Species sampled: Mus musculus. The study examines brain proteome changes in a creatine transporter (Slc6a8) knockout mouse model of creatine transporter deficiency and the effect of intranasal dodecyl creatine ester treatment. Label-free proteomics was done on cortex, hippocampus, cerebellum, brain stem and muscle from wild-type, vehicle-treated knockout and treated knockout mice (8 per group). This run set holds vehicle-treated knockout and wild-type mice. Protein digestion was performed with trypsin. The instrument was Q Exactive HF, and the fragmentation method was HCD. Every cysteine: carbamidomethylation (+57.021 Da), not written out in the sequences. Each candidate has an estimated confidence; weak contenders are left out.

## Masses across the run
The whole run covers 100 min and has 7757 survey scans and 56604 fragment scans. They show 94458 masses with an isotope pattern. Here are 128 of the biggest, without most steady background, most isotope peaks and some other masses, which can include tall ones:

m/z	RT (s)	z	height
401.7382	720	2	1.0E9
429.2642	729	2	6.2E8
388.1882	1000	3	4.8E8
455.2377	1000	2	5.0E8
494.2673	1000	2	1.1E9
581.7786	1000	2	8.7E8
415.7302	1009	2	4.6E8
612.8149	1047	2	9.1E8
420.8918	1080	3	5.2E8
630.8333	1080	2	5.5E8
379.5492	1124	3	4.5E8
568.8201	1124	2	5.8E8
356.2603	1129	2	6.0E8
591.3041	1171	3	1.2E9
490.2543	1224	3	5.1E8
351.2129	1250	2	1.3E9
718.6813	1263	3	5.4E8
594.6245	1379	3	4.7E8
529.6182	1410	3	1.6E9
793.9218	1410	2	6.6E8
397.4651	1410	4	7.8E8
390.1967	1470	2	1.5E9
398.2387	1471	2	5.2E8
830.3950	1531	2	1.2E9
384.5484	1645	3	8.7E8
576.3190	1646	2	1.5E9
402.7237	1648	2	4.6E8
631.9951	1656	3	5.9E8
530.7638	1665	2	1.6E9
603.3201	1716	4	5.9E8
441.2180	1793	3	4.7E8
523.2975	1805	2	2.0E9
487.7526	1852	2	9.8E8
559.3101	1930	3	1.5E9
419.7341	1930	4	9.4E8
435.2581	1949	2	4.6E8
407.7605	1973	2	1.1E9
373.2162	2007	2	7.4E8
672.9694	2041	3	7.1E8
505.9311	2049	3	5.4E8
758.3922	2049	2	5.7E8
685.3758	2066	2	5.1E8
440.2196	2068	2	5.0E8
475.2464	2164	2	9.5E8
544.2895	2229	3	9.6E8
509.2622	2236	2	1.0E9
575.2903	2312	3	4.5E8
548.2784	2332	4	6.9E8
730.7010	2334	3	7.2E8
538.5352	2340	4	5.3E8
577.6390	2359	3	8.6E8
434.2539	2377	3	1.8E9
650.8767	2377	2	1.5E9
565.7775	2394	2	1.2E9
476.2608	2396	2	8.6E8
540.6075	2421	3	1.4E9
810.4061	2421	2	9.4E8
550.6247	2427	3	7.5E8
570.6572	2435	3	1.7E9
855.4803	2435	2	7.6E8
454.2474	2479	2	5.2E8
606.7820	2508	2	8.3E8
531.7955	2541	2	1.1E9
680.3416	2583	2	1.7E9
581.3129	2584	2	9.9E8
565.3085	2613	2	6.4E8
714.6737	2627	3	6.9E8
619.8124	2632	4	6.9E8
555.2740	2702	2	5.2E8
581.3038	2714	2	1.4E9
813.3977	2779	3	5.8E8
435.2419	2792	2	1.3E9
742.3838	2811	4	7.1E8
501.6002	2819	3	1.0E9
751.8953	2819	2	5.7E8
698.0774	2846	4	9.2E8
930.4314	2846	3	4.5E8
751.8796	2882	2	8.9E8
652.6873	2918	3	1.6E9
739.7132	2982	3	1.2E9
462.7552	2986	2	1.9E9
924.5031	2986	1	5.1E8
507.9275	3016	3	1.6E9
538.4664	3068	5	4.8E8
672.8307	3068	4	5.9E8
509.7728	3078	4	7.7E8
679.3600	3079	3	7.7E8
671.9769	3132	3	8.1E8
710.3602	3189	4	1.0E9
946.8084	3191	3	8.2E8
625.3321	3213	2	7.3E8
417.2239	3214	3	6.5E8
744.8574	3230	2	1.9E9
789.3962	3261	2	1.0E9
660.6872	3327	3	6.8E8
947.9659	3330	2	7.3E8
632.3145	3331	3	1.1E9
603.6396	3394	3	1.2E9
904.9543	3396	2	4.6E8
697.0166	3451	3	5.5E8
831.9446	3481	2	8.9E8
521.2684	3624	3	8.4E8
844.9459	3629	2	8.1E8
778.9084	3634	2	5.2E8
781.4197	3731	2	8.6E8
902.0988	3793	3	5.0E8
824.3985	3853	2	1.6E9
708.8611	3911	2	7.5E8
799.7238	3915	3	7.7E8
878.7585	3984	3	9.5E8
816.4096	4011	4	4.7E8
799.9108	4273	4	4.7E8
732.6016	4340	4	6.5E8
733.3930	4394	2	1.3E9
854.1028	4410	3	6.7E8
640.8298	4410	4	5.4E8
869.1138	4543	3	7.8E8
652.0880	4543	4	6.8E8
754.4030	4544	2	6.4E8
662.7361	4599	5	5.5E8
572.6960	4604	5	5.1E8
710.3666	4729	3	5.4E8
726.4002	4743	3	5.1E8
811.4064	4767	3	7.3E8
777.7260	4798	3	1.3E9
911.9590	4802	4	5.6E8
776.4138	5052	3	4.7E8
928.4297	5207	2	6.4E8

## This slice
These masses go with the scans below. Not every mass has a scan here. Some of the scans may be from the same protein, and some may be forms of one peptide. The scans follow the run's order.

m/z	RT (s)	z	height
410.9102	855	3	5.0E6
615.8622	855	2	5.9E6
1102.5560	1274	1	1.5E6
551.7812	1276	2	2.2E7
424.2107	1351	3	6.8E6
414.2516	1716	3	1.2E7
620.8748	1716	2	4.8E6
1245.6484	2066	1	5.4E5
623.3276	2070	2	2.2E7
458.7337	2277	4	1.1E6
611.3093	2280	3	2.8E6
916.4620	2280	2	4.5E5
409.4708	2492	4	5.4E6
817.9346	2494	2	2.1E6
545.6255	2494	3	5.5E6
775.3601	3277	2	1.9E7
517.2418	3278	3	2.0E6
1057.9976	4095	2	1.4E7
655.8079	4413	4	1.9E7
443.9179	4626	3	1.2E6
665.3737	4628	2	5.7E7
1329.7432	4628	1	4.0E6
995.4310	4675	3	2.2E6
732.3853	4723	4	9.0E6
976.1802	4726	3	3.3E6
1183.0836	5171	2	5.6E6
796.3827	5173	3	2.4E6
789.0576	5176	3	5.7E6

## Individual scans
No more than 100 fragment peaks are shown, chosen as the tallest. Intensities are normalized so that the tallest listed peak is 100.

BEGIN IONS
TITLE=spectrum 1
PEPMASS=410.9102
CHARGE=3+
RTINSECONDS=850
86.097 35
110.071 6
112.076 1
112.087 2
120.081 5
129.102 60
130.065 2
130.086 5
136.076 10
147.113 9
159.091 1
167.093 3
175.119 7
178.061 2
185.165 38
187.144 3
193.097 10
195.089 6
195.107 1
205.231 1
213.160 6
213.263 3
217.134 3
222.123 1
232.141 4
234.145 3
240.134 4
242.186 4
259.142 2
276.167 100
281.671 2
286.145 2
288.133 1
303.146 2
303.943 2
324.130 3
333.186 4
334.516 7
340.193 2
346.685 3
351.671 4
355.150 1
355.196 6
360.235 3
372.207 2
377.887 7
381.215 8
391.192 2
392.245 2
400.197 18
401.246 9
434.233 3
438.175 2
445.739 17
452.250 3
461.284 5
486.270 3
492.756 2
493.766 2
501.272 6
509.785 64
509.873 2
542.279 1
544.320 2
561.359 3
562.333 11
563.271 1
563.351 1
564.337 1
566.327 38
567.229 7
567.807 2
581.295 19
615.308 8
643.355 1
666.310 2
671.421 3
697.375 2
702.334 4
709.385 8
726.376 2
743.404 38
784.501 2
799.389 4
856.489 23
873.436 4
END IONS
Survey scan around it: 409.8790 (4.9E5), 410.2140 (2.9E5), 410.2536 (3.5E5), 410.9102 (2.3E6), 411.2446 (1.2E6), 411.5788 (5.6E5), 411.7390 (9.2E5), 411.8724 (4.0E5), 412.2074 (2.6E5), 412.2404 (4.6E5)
Matched peaks: y1 +R at 175.119 | y2 +T at 276.167 | y3 +D at 391.192 | y6++ +TIR at 381.215 | y7++ +E at 445.739 | y8++ +K at 509.785 | y8+++ at 340.193 | y9++ +L at 566.327 | y9+++ at 377.887 | b2 +VL at 213.160 | y2-NH3 at 259.142 | y5-NH3 at 643.355 | y6-H2O++ at 372.207 | y7-NH3 at 873.436 | y8-NH3++ at 501.272 | a2 at 185.165 | internal LK at 242.186 | internal TIRD at 486.270 | imm L/I at 86.097 | imm R-NH3 at 112.087
First choice: VLKETIRDTR
Conf.: high
From: Titin (Ttn, A2ASS6)

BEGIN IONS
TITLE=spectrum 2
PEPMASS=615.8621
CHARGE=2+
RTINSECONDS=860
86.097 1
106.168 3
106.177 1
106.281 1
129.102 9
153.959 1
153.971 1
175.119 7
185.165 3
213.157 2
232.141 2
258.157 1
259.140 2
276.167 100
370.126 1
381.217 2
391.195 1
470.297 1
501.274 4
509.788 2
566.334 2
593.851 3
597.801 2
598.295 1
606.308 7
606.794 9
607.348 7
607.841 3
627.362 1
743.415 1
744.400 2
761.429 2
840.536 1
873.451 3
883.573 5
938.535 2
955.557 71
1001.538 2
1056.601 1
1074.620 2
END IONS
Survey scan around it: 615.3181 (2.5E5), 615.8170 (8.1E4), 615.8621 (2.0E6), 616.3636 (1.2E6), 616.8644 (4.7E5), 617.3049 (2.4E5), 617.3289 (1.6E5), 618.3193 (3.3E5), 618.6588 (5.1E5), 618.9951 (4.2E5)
The same neutral mass as scan 1, in a different charge state and at about the same time. The peaks in common include scan 1's b2, y1, y2, y3, y6++, y8++ and y9++.
Matched peaks: y1 +R at 175.119 | y2 +T at 276.167 | y3 +D at 391.195 | y6 +TIR at 761.429 | y6++ at 381.217 | y8++ +KE at 509.788 | y9++ +L at 566.334 | b2 +VL at 213.157 | b4 +KE at 470.297 | b7 +TIR at 840.536 | b8 +D at 955.557 | b9 +T at 1056.601 | y2-H2O at 258.157 | y2-NH3 at 259.140 | y6-H2O at 743.415 | y6-NH3 at 744.400 | y7-NH3 at 873.451 | y8-NH3 at 1001.538 | y8-NH3++ at 501.274 | b8-NH3 at 938.535 | a2 at 185.165 | precursor-NH3++ at 607.348 | imm L/I at 86.097
First choice: VLKETIRDTR
Conf.: high
From: Titin (Ttn, A2ASS6)

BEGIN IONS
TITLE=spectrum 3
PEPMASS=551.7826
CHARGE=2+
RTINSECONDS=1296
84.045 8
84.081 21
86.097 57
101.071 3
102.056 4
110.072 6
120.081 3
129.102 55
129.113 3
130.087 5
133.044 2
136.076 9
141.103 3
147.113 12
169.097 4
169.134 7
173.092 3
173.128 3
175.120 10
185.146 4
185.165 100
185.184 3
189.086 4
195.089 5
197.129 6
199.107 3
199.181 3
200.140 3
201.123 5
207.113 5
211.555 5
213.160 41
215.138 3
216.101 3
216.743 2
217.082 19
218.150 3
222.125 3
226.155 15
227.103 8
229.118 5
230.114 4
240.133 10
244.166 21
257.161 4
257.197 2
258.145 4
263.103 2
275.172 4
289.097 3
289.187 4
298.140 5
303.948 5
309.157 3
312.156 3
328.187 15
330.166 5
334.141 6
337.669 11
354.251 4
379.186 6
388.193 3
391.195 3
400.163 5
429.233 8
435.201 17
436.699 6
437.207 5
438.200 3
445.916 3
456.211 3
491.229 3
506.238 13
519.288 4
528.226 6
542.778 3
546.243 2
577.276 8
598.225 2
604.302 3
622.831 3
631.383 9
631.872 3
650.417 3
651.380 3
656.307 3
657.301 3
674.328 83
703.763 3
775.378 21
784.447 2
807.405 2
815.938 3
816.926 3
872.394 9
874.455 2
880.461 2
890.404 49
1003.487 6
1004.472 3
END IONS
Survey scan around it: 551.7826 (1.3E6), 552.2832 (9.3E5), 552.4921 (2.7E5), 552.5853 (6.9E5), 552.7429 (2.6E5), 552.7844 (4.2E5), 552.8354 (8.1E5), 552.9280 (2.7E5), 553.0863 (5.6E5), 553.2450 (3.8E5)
Matched peaks: y1 +K at 147.113 | y2 +Q at 275.172 | y3 +C at 435.201 | y4 +A at 506.238 | y5 +A at 577.276 | y6 +P at 674.328 | y6++ at 337.669 | y7 +T at 775.378 | y7++ at 388.193 | y8 +D at 890.404 | y9 +L at 1003.487 | b2 +VL at 213.160 | b3 +D at 328.187 | b4 +T at 429.233 | y1-H2O at 129.102 | y1-NH3 at 130.087 | y2-H2O at 257.161 | y2-NH3 at 258.145 | y6-NH3 at 657.301 | y7-H2O++ at 379.186 | y8-H2O at 872.394 | y8-H2O++ at 436.699 | a2 at 185.165 | precursor-H2O++ at 542.778 | internal PA-CO at 141.103 | internal PA at 169.097 | internal DT-CO at 189.086 | internal TP at 199.107 | internal LD-CO at 201.123 | internal DT at 217.082 | internal LD at 229.118 | internal PAA at 240.133 | internal CQ at 289.097 | internal LDT-H2O at 312.156 | internal LDT at 330.166 | internal PAAC at 400.163 | internal PAACQ at 528.226 | imm Q-NH3 at 84.045 | imm K-NH3 at 84.081 | imm L/I at 86.097 | imm Q at 101.071 | imm C(cam) at 133.044
First choice: VLDTPAACQK
Conf.: high
From: Titin (Ttn, A2ASS6)

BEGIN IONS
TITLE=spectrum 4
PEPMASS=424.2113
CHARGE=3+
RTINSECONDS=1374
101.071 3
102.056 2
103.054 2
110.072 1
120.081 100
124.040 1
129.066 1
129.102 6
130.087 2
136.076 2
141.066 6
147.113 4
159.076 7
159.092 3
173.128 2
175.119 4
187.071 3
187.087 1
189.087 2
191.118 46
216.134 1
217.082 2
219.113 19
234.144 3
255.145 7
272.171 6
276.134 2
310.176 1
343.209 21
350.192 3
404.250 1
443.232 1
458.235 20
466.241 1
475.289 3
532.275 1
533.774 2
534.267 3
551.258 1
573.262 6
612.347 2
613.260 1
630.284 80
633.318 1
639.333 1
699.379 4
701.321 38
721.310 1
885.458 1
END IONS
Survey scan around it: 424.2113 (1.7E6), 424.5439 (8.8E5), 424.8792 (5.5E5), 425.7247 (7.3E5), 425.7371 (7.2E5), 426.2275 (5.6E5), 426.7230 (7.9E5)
Matched peaks: y1 +K at 147.113 | y2 +S at 234.144 | y4 +GI at 404.250 | y5 +A at 475.289 | y6 +H at 612.347 | y7 +S at 699.379 | y7++ at 350.192 | y8 +W at 885.458 | y8++ at 443.232 | b2 +GE at 187.071 | y1-H2O at 129.102 | y1-NH3 at 130.087 | y2-H2O at 216.134 | y10-H2O++ at 533.774 | y10-NH3++ at 534.267 | a2 at 159.076 | imm Q at 101.071 | imm E at 102.056 | imm H at 110.072 | imm W at 159.092
First choice: GEQAWSHAGISK
Conf.: fairly high
From: Titin (Ttn, A2ASS6)

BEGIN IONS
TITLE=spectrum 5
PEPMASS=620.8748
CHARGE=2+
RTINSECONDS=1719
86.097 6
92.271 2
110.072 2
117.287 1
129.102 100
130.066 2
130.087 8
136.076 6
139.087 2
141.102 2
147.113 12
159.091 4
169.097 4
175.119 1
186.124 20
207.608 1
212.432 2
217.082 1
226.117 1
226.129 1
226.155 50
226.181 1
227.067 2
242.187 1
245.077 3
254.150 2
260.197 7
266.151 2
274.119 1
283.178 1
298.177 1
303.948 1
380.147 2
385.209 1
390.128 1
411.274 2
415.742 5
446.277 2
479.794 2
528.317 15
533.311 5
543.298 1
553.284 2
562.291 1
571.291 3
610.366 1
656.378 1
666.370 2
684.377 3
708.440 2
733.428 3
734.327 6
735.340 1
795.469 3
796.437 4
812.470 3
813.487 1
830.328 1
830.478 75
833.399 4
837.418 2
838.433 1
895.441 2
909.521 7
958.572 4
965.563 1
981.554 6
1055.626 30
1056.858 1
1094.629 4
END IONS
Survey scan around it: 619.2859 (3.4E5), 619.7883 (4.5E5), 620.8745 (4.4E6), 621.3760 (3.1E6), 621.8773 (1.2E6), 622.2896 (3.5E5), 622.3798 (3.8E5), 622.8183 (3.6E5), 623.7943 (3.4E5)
Matched peaks: y1 +K at 147.113 | y2 +L at 260.197 | y3 +W at 446.277 | y4 +S at 533.311 | y6 +SI at 733.428 | y7 +P at 830.478 | y7++ at 415.742 | y8 +K at 958.572 | y8++ at 479.794 | y9 +P at 1055.626 | y9++ at 528.317 | b2 +GK at 186.124 | b3 +P at 283.178 | b4 +K at 411.274 | b7 +PSI at 708.440 | b8 +S at 795.469 | b9 +W at 981.554 | b10 +L at 1094.629 | y1-H2O at 129.102 | y1-NH3 at 130.087 | y2-H2O at 242.187 | y7-H2O at 812.470 | b2-NH3 at 169.097 | b3-NH3 at 266.151 | internal KP at 226.155 | internal SW at 274.119 | internal PSI at 298.177 | internal PSIS at 385.209 | internal PSISW at 571.291 | internal PSISWL at 684.377 | imm L/I at 86.097 | imm W at 159.091
First choice: GKPKPSISWLK
Conf.: high
From: Titin (Ttn, A2ASS6)

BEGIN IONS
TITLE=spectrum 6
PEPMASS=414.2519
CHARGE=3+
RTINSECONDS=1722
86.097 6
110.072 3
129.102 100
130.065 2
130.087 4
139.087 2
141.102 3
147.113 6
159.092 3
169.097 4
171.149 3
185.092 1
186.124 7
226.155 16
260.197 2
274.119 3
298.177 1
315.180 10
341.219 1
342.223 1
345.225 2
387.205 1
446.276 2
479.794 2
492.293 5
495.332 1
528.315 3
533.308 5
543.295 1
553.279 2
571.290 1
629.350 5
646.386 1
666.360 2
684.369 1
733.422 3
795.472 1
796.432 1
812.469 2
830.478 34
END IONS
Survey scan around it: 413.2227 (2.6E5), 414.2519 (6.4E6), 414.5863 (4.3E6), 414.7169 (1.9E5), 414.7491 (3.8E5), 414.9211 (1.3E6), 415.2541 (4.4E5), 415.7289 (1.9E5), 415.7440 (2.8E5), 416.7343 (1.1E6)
Same neutral mass as scan 5, at another charge and at about the same time. The peaks in common include that scan's y1, y2, y3, y4, y6, y7, y8++ and y9++.
Matched peaks: y1 +K at 147.113 | y2 +L at 260.197 | y3 +W at 446.276 | y4 +S at 533.308 | y5 +I at 646.386 | y6 +S at 733.422 | y7 +P at 830.478 | y8++ +K at 479.794 | y9++ +P at 528.315 | b2 +GK at 186.124 | b8 at 795.472 | y1-H2O at 129.102 | y1-NH3 at 130.087 | y7-H2O at 812.469 | b2-NH3 at 169.097 | internal PSI at 298.177 | internal ISW at 387.205 | internal PSISW at 571.290 | internal PSISWL at 684.369 | imm L/I at 86.097 | imm W at 159.092
First choice: GKPKPSISWLK
Conf.: high
From: Titin (Ttn, A2ASS6)

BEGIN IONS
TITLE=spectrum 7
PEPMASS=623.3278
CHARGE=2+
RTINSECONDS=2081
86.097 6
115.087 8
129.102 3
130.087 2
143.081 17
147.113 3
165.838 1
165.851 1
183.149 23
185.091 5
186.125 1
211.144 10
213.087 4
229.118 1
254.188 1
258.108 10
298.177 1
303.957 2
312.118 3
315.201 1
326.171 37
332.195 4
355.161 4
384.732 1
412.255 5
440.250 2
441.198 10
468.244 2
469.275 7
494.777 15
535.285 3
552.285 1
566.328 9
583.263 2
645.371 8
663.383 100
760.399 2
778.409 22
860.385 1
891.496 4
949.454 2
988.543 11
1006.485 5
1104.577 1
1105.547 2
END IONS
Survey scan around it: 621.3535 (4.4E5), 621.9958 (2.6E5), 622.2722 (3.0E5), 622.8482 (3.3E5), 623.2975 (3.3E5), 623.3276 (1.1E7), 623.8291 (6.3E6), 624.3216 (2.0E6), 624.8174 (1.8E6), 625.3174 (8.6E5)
Matched peaks: y1 +K at 147.113 | y3 +PA at 315.201 | y4 +P at 412.255 | y5 +G at 469.275 | y6 +P at 566.328 | y7 +P at 663.383 | y7++ at 332.195 | y8 +D at 778.409 | y9 +I at 891.496 | y10 +P at 988.543 | y10++ at 494.777 | y11++ +D at 552.285 | b2 +AA at 143.081 | b3 +D at 258.108 | b4 +P at 355.161 | b5 +I at 468.244 | b6 +D at 583.263 | y1-H2O at 129.102 | y1-NH3 at 130.087 | y3-NH3 at 298.177 | y8-H2O at 760.399 | a2 at 115.087 | a5 at 440.250 | internal PI-CO at 183.149 | internal DP-CO at 185.091 | internal PI at 211.144 | internal DP at 213.087 | internal ID at 229.118 | internal DPI at 326.171 | internal DPID at 441.198 | imm L/I at 86.097
First choice: AADPIDPPGPPAK
Conf.: high
From: Titin (Ttn, A2ASS6)

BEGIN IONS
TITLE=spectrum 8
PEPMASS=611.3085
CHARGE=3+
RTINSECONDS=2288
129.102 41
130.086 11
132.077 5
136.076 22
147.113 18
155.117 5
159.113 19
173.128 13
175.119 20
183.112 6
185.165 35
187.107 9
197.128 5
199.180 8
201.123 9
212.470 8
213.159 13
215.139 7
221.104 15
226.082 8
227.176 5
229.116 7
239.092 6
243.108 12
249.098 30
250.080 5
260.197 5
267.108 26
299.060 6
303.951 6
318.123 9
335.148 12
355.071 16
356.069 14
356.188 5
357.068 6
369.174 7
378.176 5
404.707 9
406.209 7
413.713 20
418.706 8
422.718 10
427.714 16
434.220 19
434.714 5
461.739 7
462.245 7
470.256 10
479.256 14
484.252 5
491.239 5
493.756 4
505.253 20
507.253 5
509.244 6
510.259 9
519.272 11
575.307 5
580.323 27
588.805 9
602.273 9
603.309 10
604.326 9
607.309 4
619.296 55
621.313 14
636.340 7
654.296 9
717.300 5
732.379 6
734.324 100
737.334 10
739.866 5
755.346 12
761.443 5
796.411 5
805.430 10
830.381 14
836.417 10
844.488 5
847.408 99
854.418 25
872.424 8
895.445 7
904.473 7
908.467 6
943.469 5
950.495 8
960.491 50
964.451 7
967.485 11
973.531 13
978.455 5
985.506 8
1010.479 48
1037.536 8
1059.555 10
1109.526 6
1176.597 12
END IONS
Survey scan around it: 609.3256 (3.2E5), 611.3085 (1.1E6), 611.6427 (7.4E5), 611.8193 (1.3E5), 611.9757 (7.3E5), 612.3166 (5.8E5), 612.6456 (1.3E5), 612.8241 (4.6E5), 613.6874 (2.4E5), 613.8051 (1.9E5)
Matched peaks: y1 +R at 175.119 | y2 +C at 335.148 | y3 +V at 434.220 | y4 +A at 505.253 | y5 +N at 619.296 | y6 +D at 734.324 | y7 +L at 847.408 | y8 +I at 960.491 | y9 +V at 1059.555 | b2 +EH at 267.108 | b5 +GGK at 509.244 | b8 +YTV at 872.424 | b9 +I at 985.506 | b11++ +LD at 607.309 | y2-NH3 at 318.123 | y5-NH3 at 602.273 | y6-NH3 at 717.300 | y7-NH3 at 830.381 | y8-NH3 at 943.469 | b2-H2O at 249.098 | b5-H2O at 491.239 | b6-H2O at 654.296 | b7-H2O at 755.346 | b7-H2O++ at 378.176 | b8-H2O at 854.418 | b8-H2O++ at 427.714 | b9-H2O++ at 484.252 | internal TV-CO at 173.128 | internal TV-H2O at 183.112 | internal VI-CO at 185.165 | internal IL-CO at 199.180 | internal TV at 201.123 | internal VI at 213.159 | internal IL at 227.176 | internal LD at 229.116 | internal GGKY at 406.209 | imm Y at 136.076
First choice: EHGGKYTVILDNAVCR
Conf.: high
From: Titin (Ttn, A2ASS6)

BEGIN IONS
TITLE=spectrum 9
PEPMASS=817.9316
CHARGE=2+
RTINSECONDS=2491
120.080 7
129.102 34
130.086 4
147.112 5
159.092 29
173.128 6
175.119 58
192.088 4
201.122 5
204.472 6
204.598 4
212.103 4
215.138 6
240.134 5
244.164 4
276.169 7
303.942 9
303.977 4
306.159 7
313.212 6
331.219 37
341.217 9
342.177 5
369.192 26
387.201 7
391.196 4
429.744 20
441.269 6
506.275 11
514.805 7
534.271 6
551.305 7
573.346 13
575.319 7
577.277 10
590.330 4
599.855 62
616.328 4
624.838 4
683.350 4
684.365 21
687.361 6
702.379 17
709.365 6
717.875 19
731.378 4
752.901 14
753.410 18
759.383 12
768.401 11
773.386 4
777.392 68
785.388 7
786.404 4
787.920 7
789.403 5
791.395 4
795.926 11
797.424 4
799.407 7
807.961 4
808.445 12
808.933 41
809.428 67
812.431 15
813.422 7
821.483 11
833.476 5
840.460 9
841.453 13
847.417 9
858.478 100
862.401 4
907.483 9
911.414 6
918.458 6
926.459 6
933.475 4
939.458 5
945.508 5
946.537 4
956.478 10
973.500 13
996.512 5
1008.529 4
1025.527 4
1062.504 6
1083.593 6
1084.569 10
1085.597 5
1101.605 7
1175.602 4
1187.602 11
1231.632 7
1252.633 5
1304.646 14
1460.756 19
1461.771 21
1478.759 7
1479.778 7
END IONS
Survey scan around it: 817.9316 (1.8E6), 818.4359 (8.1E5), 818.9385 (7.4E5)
Matched peaks: y1 +R at 175.119 | y2 +R at 331.219 | y4 +IE at 573.346 | y5 +E at 702.379 | y7 +GV at 858.478 | y7++ at 429.744 | y8 +D at 973.500 | y9 +K at 1101.605 | y9++ at 551.305 | y10++ +F at 624.838 | y11++ +W at 717.875 | y12++ +T at 768.401 | b2 +VT at 201.122 | b3 +W at 387.201 | b4 +F at 534.271 | b6 +KD at 777.392 | b8 +GV at 933.475 | b10 +EI at 1175.602 | b11 +E at 1304.646 | b12 +R at 1460.756 | y2-H2O at 313.212 | y7-H2O at 840.460 | y7-NH3 at 841.453 | y8-NH3 at 956.478 | y9-H2O at 1083.593 | y9-NH3 at 1084.569 | y10-NH3 at 1231.632 | y10-NH3++ at 616.328 | y11-NH3++ at 709.365 | b3-H2O at 369.192 | b6-H2O at 759.383 | a2 at 173.128 | a4 at 506.275 | precursor-H2O++ at 808.933 | precursor-NH3++ at 809.428 | internal FK at 276.169 | internal FKD at 391.196 | internal WFKD at 577.277 | imm F at 120.080 | imm W at 159.092 | b12 isotope at 1461.771
First choice: VTWFKDGVEIERR
Conf.: fairly high
From: Titin (Ttn, A2ASS6)

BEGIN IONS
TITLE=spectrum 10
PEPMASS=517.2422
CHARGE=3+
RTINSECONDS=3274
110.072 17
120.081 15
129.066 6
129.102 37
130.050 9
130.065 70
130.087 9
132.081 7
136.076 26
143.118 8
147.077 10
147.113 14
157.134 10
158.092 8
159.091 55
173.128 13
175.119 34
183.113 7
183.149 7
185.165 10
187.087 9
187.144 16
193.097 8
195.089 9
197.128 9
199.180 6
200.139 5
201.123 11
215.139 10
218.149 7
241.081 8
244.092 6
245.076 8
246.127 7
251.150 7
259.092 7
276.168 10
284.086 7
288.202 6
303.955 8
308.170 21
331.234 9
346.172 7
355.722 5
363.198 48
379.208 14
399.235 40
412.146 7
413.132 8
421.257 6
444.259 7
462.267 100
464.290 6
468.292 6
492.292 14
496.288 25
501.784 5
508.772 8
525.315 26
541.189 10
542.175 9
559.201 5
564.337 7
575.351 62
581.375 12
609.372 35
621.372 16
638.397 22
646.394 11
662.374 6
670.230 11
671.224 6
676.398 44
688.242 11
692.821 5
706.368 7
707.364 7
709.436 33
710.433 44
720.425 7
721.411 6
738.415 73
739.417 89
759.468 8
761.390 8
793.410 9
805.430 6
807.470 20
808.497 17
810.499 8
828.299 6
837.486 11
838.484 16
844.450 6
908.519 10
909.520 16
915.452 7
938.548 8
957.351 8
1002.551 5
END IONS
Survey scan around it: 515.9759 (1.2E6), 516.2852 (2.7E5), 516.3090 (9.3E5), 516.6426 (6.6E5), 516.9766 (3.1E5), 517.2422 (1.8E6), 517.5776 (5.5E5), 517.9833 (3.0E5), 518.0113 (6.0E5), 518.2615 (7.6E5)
Matched peaks: y1 +R at 175.119 | y2 +T at 276.168 | y3 +S at 363.198 | y4 +V at 462.267 | y5 +I at 575.351 | y6 +T at 676.398 | b5 at 559.201 | b6 +E at 688.242 | y3-NH3 at 346.172 | y4-H2O at 444.259 | b3-NH3 at 284.086 | b4-H2O at 412.146 | b4-NH3 at 413.132 | b5-H2O at 541.189 | b5-NH3 at 542.175 | b6-H2O at 670.230 | b8-H2O at 957.351 | a2 at 158.092 | imm W at 159.091
First choice: QGDEEEWTIVSTR
Conf.: high
From: Titin (Ttn, A2ASS6)
Probably mixed in: RIEPLEVALGHLAK (3+), giving y1 at 147.113 | y2 at 218.149 | y3 at 331.234 | b3 at 399.235 | y4 at 468.292 | b4 at 496.288 | y5 at 525.315 | b5 at 609.372 | y6 at 638.397 | y7 at 709.436 | b6 at 738.415 | b7 at 837.486 | b8 at 908.519

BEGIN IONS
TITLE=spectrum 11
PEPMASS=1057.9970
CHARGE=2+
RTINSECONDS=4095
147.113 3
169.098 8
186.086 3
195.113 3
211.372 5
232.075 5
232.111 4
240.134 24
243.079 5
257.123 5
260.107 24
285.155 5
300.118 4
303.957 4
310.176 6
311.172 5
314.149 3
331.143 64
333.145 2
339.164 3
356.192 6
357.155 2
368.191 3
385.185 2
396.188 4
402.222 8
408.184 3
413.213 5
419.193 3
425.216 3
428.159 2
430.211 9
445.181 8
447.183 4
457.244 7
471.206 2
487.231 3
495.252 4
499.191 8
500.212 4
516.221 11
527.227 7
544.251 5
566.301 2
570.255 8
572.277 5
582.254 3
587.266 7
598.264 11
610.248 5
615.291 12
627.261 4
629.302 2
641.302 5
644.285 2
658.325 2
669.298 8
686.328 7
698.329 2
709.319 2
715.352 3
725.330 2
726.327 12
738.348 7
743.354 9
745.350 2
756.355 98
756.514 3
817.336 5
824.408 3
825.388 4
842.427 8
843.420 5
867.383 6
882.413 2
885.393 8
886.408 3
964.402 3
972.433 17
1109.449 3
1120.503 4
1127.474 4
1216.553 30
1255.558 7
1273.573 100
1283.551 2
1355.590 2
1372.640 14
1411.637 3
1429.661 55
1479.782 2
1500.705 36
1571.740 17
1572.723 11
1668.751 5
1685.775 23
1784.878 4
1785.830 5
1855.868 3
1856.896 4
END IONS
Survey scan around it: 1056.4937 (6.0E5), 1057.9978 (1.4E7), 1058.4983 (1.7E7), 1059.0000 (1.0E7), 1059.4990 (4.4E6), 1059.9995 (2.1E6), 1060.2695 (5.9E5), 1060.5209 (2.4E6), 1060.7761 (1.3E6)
Matched peaks: y1 +K at 147.113 | y2 +Y at 310.176 | y3 +F at 457.244 | y4 +D at 572.277 | y6 +PS at 756.355 | y7 +E at 885.393 | y8 +S at 972.433 | y10 +PF at 1216.553 | y11 +G at 1273.573 | y12 +V at 1372.640 | y13 +G at 1429.661 | y14 +A at 1500.705 | y15 +A at 1571.740 | y16 +N at 1685.775 | y18 +AV at 1855.868 | b2 +VC at 260.107 | b3 +A at 331.143 | b4 +V at 430.211 | b5 +N at 544.251 | b6 +A at 615.291 | b7 +A at 686.328 | b8 +G at 743.354 | b9 +V at 842.427 | y5-H2O at 641.302 | y6-H2O at 738.348 | y7-H2O at 867.383 | y11-H2O at 1255.558 | y13-H2O at 1411.637 | y16-NH3 at 1668.751 | b5-NH3 at 527.227 | b6-NH3 at 598.264 | b7-NH3 at 669.298 | b8-H2O at 725.330 | b8-NH3 at 726.327 | b9-H2O at 824.408 | b9-NH3 at 825.388 | b10-NH3 at 882.413 | a2 at 232.111 | a8 at 715.352 | internal NA at 186.086 | internal CA at 232.075 | internal NAA at 257.123 | internal AVN at 285.155 | internal PSD at 300.118 | internal GVGP at 311.172 | internal AVNA at 356.192 | internal PSDFY at 610.248
First choice: VCAVNAAGVGPFSEPSDFYK
Conf.: high
From: Titin (Ttn, A2ASS6)

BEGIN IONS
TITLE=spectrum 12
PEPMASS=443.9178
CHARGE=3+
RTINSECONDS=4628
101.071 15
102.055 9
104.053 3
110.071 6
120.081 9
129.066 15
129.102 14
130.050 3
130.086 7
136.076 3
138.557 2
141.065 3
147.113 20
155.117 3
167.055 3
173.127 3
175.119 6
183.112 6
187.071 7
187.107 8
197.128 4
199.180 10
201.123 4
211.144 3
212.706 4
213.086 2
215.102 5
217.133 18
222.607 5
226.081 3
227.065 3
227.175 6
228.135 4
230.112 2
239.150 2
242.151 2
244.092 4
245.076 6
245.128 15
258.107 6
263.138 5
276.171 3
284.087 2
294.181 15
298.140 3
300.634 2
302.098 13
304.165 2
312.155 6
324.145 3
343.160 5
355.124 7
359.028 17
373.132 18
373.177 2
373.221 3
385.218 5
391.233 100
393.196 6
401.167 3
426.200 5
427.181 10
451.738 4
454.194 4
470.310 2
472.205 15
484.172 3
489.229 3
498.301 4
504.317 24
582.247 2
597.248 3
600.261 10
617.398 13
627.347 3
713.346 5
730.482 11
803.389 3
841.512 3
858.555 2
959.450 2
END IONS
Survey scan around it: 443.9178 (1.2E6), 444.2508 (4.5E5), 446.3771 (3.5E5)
Matched peaks: y1 +K at 147.113 | y2 +F at 294.181 | y3 +P at 391.233 | y4 +I at 504.317 | y5 +L at 617.398 | y6 +L at 730.482 | b2 +AG at 129.066 | b3 +E at 258.107 | b4 +D at 373.132 | b5 +V at 472.205 | b6 +Q at 600.261 | b7 +L at 713.346 | y1-H2O at 129.102 | y1-NH3 at 130.086 | y2-H2O at 276.171 | y3-H2O at 373.221 | y7-NH3 at 841.512 | b4-H2O at 355.124 | b5-H2O at 454.194 | b6-H2O at 582.247 | a2 at 101.071 | a3 at 230.112 | internal GE at 187.071 | internal DV-CO at 187.107 | internal LL-CO at 199.180 | internal IP at 211.144 | internal DV at 215.102 | internal PF-CO at 217.133 | internal ED-H2O at 227.065 | internal LL at 227.175 | internal VQ at 228.135 | internal QL at 242.151 | internal ED at 245.076 | internal PF at 245.128 | internal GED-H2O at 284.087 | internal GED at 302.098 | internal DVQ at 343.160 | internal GEDV at 401.167 | imm E at 102.055 | imm F at 120.081
First choice: AGEDVQLLIPFK
Conf.: high
From: Titin (Ttn, A2ASS6)

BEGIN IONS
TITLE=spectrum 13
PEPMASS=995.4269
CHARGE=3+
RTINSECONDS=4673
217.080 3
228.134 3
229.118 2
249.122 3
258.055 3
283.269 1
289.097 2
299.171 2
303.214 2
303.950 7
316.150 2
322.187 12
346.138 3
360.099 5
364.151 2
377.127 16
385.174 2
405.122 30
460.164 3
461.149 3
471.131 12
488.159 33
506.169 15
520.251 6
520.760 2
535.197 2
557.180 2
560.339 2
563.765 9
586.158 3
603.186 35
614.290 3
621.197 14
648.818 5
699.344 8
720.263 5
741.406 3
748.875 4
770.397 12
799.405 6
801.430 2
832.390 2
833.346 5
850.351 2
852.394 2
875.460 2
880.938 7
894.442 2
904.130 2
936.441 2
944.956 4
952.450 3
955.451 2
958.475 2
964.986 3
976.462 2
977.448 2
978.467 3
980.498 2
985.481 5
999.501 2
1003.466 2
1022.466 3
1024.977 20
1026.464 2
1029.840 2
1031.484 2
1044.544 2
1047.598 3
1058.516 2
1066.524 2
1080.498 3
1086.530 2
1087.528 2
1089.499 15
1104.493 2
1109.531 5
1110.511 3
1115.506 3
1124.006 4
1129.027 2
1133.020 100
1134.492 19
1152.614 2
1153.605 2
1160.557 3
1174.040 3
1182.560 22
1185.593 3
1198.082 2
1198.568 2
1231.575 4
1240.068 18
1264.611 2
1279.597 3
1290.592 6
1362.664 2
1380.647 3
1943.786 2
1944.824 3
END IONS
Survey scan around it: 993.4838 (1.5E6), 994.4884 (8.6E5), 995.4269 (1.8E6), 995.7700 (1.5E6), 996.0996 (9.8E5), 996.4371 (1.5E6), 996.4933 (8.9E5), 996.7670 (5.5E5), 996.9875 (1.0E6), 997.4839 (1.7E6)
Matched peaks: y2 +FR at 322.187 | y4 +YE at 614.290 | y5 +R at 770.397 | y8++ +PGD at 520.251 | y9++ +S at 563.765 | y11++ +GL at 648.818 | y12++ +T at 699.344 | y13++ +V at 748.875 | y14++ +T at 799.405 | y15++ +Y at 880.938 | y16++ +Q at 944.956 | y17++ +C at 1024.977 | y18++ +E at 1089.499 | y19++ +S at 1133.020 | y20++ +V at 1182.560 | y21++ +D at 1240.068 | y22++ +T at 1290.592 | b2 +CN[Ammonia-loss] at 258.055 | b3 +F at 405.122 | b4 +T at 506.169 | b5 +D at 621.197 | b6 +V at 720.263 | y8-NH3 at 1022.466 | y11-NH3 at 1279.597 | y12-NH3 at 1380.647 | y16-NH3++ at 936.441 | y18-H2O++ at 1080.498 | y19-H2O++ at 1124.006 | y20-NH3++ at 1174.040 | b4-H2O at 488.159 | b5-H2O at 603.186 | a3 at 377.127 | internal TD at 217.080 | internal FT at 249.122 | internal CQ at 289.097 | internal TDV at 316.150 | internal N[Ammonia-loss]FT at 346.138 | internal FTD at 364.151
First choice: CN[Ammonia-loss]FTDVSECQYTVTGLSPGDRYEFR
Conf.: medium
From: Titin (Ttn, A2ASS6), if the peptide is right

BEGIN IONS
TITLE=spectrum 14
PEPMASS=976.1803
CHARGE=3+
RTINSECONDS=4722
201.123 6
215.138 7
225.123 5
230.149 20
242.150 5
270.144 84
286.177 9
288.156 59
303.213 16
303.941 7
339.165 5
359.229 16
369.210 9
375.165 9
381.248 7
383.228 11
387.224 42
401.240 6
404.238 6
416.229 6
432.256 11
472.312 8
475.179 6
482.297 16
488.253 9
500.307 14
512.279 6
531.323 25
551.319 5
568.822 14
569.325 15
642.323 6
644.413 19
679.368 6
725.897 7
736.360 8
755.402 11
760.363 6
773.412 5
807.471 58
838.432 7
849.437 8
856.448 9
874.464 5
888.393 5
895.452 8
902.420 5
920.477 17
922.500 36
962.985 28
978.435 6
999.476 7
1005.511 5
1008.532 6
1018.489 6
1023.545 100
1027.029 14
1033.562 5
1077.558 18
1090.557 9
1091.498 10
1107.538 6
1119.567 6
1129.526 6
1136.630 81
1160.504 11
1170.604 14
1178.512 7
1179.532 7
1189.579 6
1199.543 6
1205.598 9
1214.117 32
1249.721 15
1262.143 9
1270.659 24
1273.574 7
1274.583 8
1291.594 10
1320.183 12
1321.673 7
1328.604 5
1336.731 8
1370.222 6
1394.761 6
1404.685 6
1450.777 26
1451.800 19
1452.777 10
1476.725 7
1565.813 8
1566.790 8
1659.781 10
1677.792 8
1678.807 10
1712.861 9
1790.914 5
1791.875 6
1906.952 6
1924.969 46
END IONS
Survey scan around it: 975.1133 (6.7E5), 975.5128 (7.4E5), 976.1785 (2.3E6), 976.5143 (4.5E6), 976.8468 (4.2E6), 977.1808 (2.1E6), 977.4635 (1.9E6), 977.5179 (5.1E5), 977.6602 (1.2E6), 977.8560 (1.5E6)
Matched peaks: y2 +RK at 303.213 | y3 +E at 432.256 | y4 +V at 531.323 | y5 +L at 644.413 | y6 +Y at 807.471 | y6++ at 404.238 | y7 +D at 922.500 | y8 +T at 1023.545 | y8++ at 512.279 | y9 +I at 1136.630 | y9++ at 568.822 | y10 +I at 1249.721 | y11 +S at 1336.731 | y13 +GG at 1450.777 | y13++ at 725.897 | y14 +D at 1565.813 | y15 +F at 1712.861 | y17 +PD at 1924.969 | y17++ at 962.985 | y18++ +K at 1027.029 | y19++ +T at 1077.558 | y20++ +W at 1170.604 | y21++ +S at 1214.117 | y22++ +L at 1270.659 | y23++ +V at 1320.183 | b3 +TSV at 288.156 | b4 +V at 387.224 | b5 +L at 500.307 | b7 +SW at 773.412 | b8 +T at 874.464 | b13 at 1476.725 | b16 +GGS at 1677.792 | b17 +I at 1790.914 | y17-H2O at 1906.952 | y21-NH3++ at 1205.598 | y22-NH3++ at 1262.143 | b3-H2O at 270.144 | b4-H2O at 369.210 | b5-H2O at 482.297 | b6-H2O at 569.325 | b7-H2O at 755.402 | b8-H2O at 856.448 | b16-H2O at 1659.781 | b22-H2O++ at 1189.579 | a4 at 359.229 | a5 at 472.312 | internal LS at 201.123 | internal IT at 215.138 | internal TK at 230.149 | internal SVV at 286.177 | internal SWT at 375.165 | internal WTK at 416.229 | internal PDFD at 475.179 | internal LSWT at 488.253 | b16 isotope at 1678.807
First choice: TSVVLSWTKPDFDGGSIITDYLVERK
Conf.: high
From: Titin (Ttn, A2ASS6)

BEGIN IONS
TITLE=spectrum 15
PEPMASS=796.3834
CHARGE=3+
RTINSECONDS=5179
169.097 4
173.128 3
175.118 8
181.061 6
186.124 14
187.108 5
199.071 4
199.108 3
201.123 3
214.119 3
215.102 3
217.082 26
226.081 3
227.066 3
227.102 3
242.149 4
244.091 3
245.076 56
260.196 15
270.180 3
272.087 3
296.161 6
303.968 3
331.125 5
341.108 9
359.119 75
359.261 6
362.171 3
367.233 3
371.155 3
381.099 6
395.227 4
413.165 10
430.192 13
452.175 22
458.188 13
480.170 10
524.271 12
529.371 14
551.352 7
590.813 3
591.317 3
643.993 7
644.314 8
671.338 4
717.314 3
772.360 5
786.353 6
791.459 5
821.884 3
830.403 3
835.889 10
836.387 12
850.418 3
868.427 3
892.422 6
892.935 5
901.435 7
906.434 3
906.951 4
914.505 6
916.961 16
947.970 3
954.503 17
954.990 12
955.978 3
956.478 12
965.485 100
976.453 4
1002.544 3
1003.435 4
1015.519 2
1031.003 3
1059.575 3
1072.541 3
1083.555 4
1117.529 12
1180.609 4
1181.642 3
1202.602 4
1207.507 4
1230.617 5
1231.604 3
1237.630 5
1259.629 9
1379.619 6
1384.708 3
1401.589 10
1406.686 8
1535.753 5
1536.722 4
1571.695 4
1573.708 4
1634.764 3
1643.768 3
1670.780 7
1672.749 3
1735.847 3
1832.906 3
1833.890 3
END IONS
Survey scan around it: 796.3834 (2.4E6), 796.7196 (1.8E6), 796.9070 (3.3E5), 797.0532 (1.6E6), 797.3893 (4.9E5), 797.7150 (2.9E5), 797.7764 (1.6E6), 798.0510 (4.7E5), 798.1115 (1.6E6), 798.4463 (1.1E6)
Matched peaks: y2 +IK at 260.196 | y3 +V at 359.261 | y5 +GL at 529.371 | y7 +FD at 791.459 | y9 +EY at 1083.555 | y10 +P at 1180.609 | y10++ at 590.813 | y11 +G at 1237.630 | y12 +F at 1384.708 | y13 +E[Cation:Na] at 1535.753 | y15 +TV at 1735.847 | y15++ at 868.427 | y16 +P at 1832.906 | y16++ at 916.961 | y17++ +P at 965.485 | b2 +DE at 245.076 | b3 +N at 359.119 | b4 +V at 458.188 | b9 at 1003.435 | b11 +FG at 1207.507 | y17-H2O++ at 956.478 | b2-H2O at 227.066 | b3-H2O at 341.108 | a2 at 217.082 | a3 at 331.125 | a4 at 430.192 | internal TV-CO at 173.128 | internal NV-CO at 186.124 | internal PT at 199.108 | internal TV at 201.123 | internal NV at 214.119 | internal EN-H2O at 226.081 | internal PE at 227.102 | internal EN at 244.091 | internal GLV at 270.180 | internal PPT at 296.161 | internal VPPT at 395.227 | y10++ isotope at 591.317
First choice: DENVPPTVEFGPEYFDGLVIK plus a sodium ion in place of a proton (+21.982 Da), site not determined
Conf.: fairly high
From: Titin (Ttn, A2ASS6)

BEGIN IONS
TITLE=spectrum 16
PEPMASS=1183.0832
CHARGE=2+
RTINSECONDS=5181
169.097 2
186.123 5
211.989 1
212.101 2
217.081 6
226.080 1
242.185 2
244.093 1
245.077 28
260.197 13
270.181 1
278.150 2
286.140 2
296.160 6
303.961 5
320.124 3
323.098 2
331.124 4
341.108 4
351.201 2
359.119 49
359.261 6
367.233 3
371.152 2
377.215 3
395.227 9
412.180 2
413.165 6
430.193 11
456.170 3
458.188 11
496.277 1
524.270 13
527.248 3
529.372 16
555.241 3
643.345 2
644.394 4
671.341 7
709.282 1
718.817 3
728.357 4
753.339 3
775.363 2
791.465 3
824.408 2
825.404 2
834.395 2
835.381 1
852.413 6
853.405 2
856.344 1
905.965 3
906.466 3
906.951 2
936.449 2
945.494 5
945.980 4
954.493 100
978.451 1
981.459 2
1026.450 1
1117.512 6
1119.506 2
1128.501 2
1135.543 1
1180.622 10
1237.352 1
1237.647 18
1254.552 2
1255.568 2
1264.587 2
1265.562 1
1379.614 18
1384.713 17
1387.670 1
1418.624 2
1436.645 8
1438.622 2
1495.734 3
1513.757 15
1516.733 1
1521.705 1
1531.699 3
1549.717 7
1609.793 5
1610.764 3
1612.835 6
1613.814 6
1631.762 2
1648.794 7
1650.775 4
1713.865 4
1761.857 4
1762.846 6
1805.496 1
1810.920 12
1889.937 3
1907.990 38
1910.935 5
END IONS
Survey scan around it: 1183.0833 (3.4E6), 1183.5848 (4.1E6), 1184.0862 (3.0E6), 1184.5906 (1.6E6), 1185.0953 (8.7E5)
Relative to scan 15, the neutral mass is about 21.98 Da lighter. Shared peaks include that scan's b4, y2, y3, y5, y7, y10, y11 and y12. Moved by the same mass, divided by the ion's charge: that scan's b9 to 981.459, y13 to 1513.757, y15 to 1713.865, y16 to 1810.920, y16++ to 905.965.
Matched peaks: y2 +IK at 260.197 | y3 +V at 359.261 | y5 +GL at 529.372 | y6 +D at 644.394 | y7 +F at 791.465 | y10 +PEY at 1180.622 | y11 +G at 1237.647 | y12 +F at 1384.713 | y13 +E at 1513.757 | y14 +V at 1612.835 | y15 +T at 1713.865 | y16 +P at 1810.920 | y16++ at 905.965 | y17 +P at 1907.990 | y17++ at 954.493 | b2 +DE at 245.077 | b3 +N at 359.119 | b4 +V at 458.188 | b5 +P at 555.241 | b7 +PT at 753.339 | b8 +V at 852.413 | b9 +E at 981.459 | y2-H2O at 242.185 | y13-H2O at 1495.734 | y17-H2O++ at 945.494 | y17-NH3++ at 945.980 | b3-H2O at 341.108 | b8-H2O at 834.395 | b8-NH3 at 835.381 | b12-H2O at 1264.587 | b12-NH3 at 1265.562 | a2 at 217.081 | a3 at 331.124 | a4 at 430.193 | a5 at 527.248 | internal EN-H2O at 226.080 | internal EN at 244.093 | internal GLV at 270.181 | internal PPT-H2O at 278.150 | internal DGL at 286.140 | internal PPT at 296.160 | internal FDG at 320.124 | internal VPPT at 395.227 | internal PPTVE at 524.270 | internal PPTVEF at 671.341 | internal PEYFDG at 709.282 | y16++ isotope at 906.466
First choice: DENVPPTVEFGPEYFDGLVIK
Conf.: high
From: Titin (Ttn, A2ASS6)

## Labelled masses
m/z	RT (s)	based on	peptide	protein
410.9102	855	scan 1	VLKETIRDTR	Ttn
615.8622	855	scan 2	VLKETIRDTR	Ttn
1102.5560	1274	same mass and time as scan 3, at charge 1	VLDTPAACQK	Ttn
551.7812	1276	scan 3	VLDTPAACQK	Ttn
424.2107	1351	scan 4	GEQAWSHAGISK	Ttn
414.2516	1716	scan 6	GKPKPSISWLK	Ttn
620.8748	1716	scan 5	GKPKPSISWLK	Ttn
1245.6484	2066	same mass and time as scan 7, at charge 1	AADPIDPPGPPAK	Ttn
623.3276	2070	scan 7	AADPIDPPGPPAK	Ttn
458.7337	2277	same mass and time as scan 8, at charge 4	EHGGKYTVILDNAVCR	Ttn
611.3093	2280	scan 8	EHGGKYTVILDNAVCR	Ttn
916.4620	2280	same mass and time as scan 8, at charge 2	EHGGKYTVILDNAVCR	Ttn
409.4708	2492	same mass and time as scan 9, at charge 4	VTWFKDGVEIERR	Ttn
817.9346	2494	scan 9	VTWFKDGVEIERR	Ttn
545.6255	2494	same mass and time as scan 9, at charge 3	VTWFKDGVEIERR	Ttn
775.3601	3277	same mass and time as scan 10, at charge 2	QGDEEEWTIVSTR	Ttn
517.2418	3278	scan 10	QGDEEEWTIVSTR	Ttn
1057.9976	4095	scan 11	VCAVNAAGVGPFSEPSDFYK	Ttn
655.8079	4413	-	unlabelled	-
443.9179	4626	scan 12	AGEDVQLLIPFK	Ttn
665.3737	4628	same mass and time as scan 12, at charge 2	AGEDVQLLIPFK	Ttn
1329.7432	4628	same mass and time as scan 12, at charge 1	AGEDVQLLIPFK	Ttn
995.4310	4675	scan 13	CN[Ammonia-loss]FTDVSECQYTVTGLSPGDRYEFR (uncertain)	Ttn, if the peptide is right
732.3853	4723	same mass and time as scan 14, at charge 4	TSVVLSWTKPDFDGGSIITDYLVERK	Ttn
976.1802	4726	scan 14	TSVVLSWTKPDFDGGSIITDYLVERK	Ttn
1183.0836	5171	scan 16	DENVPPTVEFGPEYFDGLVIK	Ttn
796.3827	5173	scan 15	DENVPPTVEFGPEYFDGLVIK, carrying a sodium ion in place of a proton (+21.982 Da) at an undetermined site	Ttn
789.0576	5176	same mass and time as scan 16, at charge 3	DENVPPTVEFGPEYFDGLVIK	Ttn

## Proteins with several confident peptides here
- Scans 1, 2, 3, 4, 5, 6, 7, 8, 9, 10, 11, 12, 14, 15 and 16: 12 peptides of Titin (Ttn, A2ASS6). These scans cover residues 28904-28913, 28929-28961, 28996-29008, 29074-29085, 29151-29160, 29266-29291, 29294-29305, 29378-29388, 29418-29433, 29740-29760 and 29779-29791 of its 35213 residues. Scan 13 may belong here too.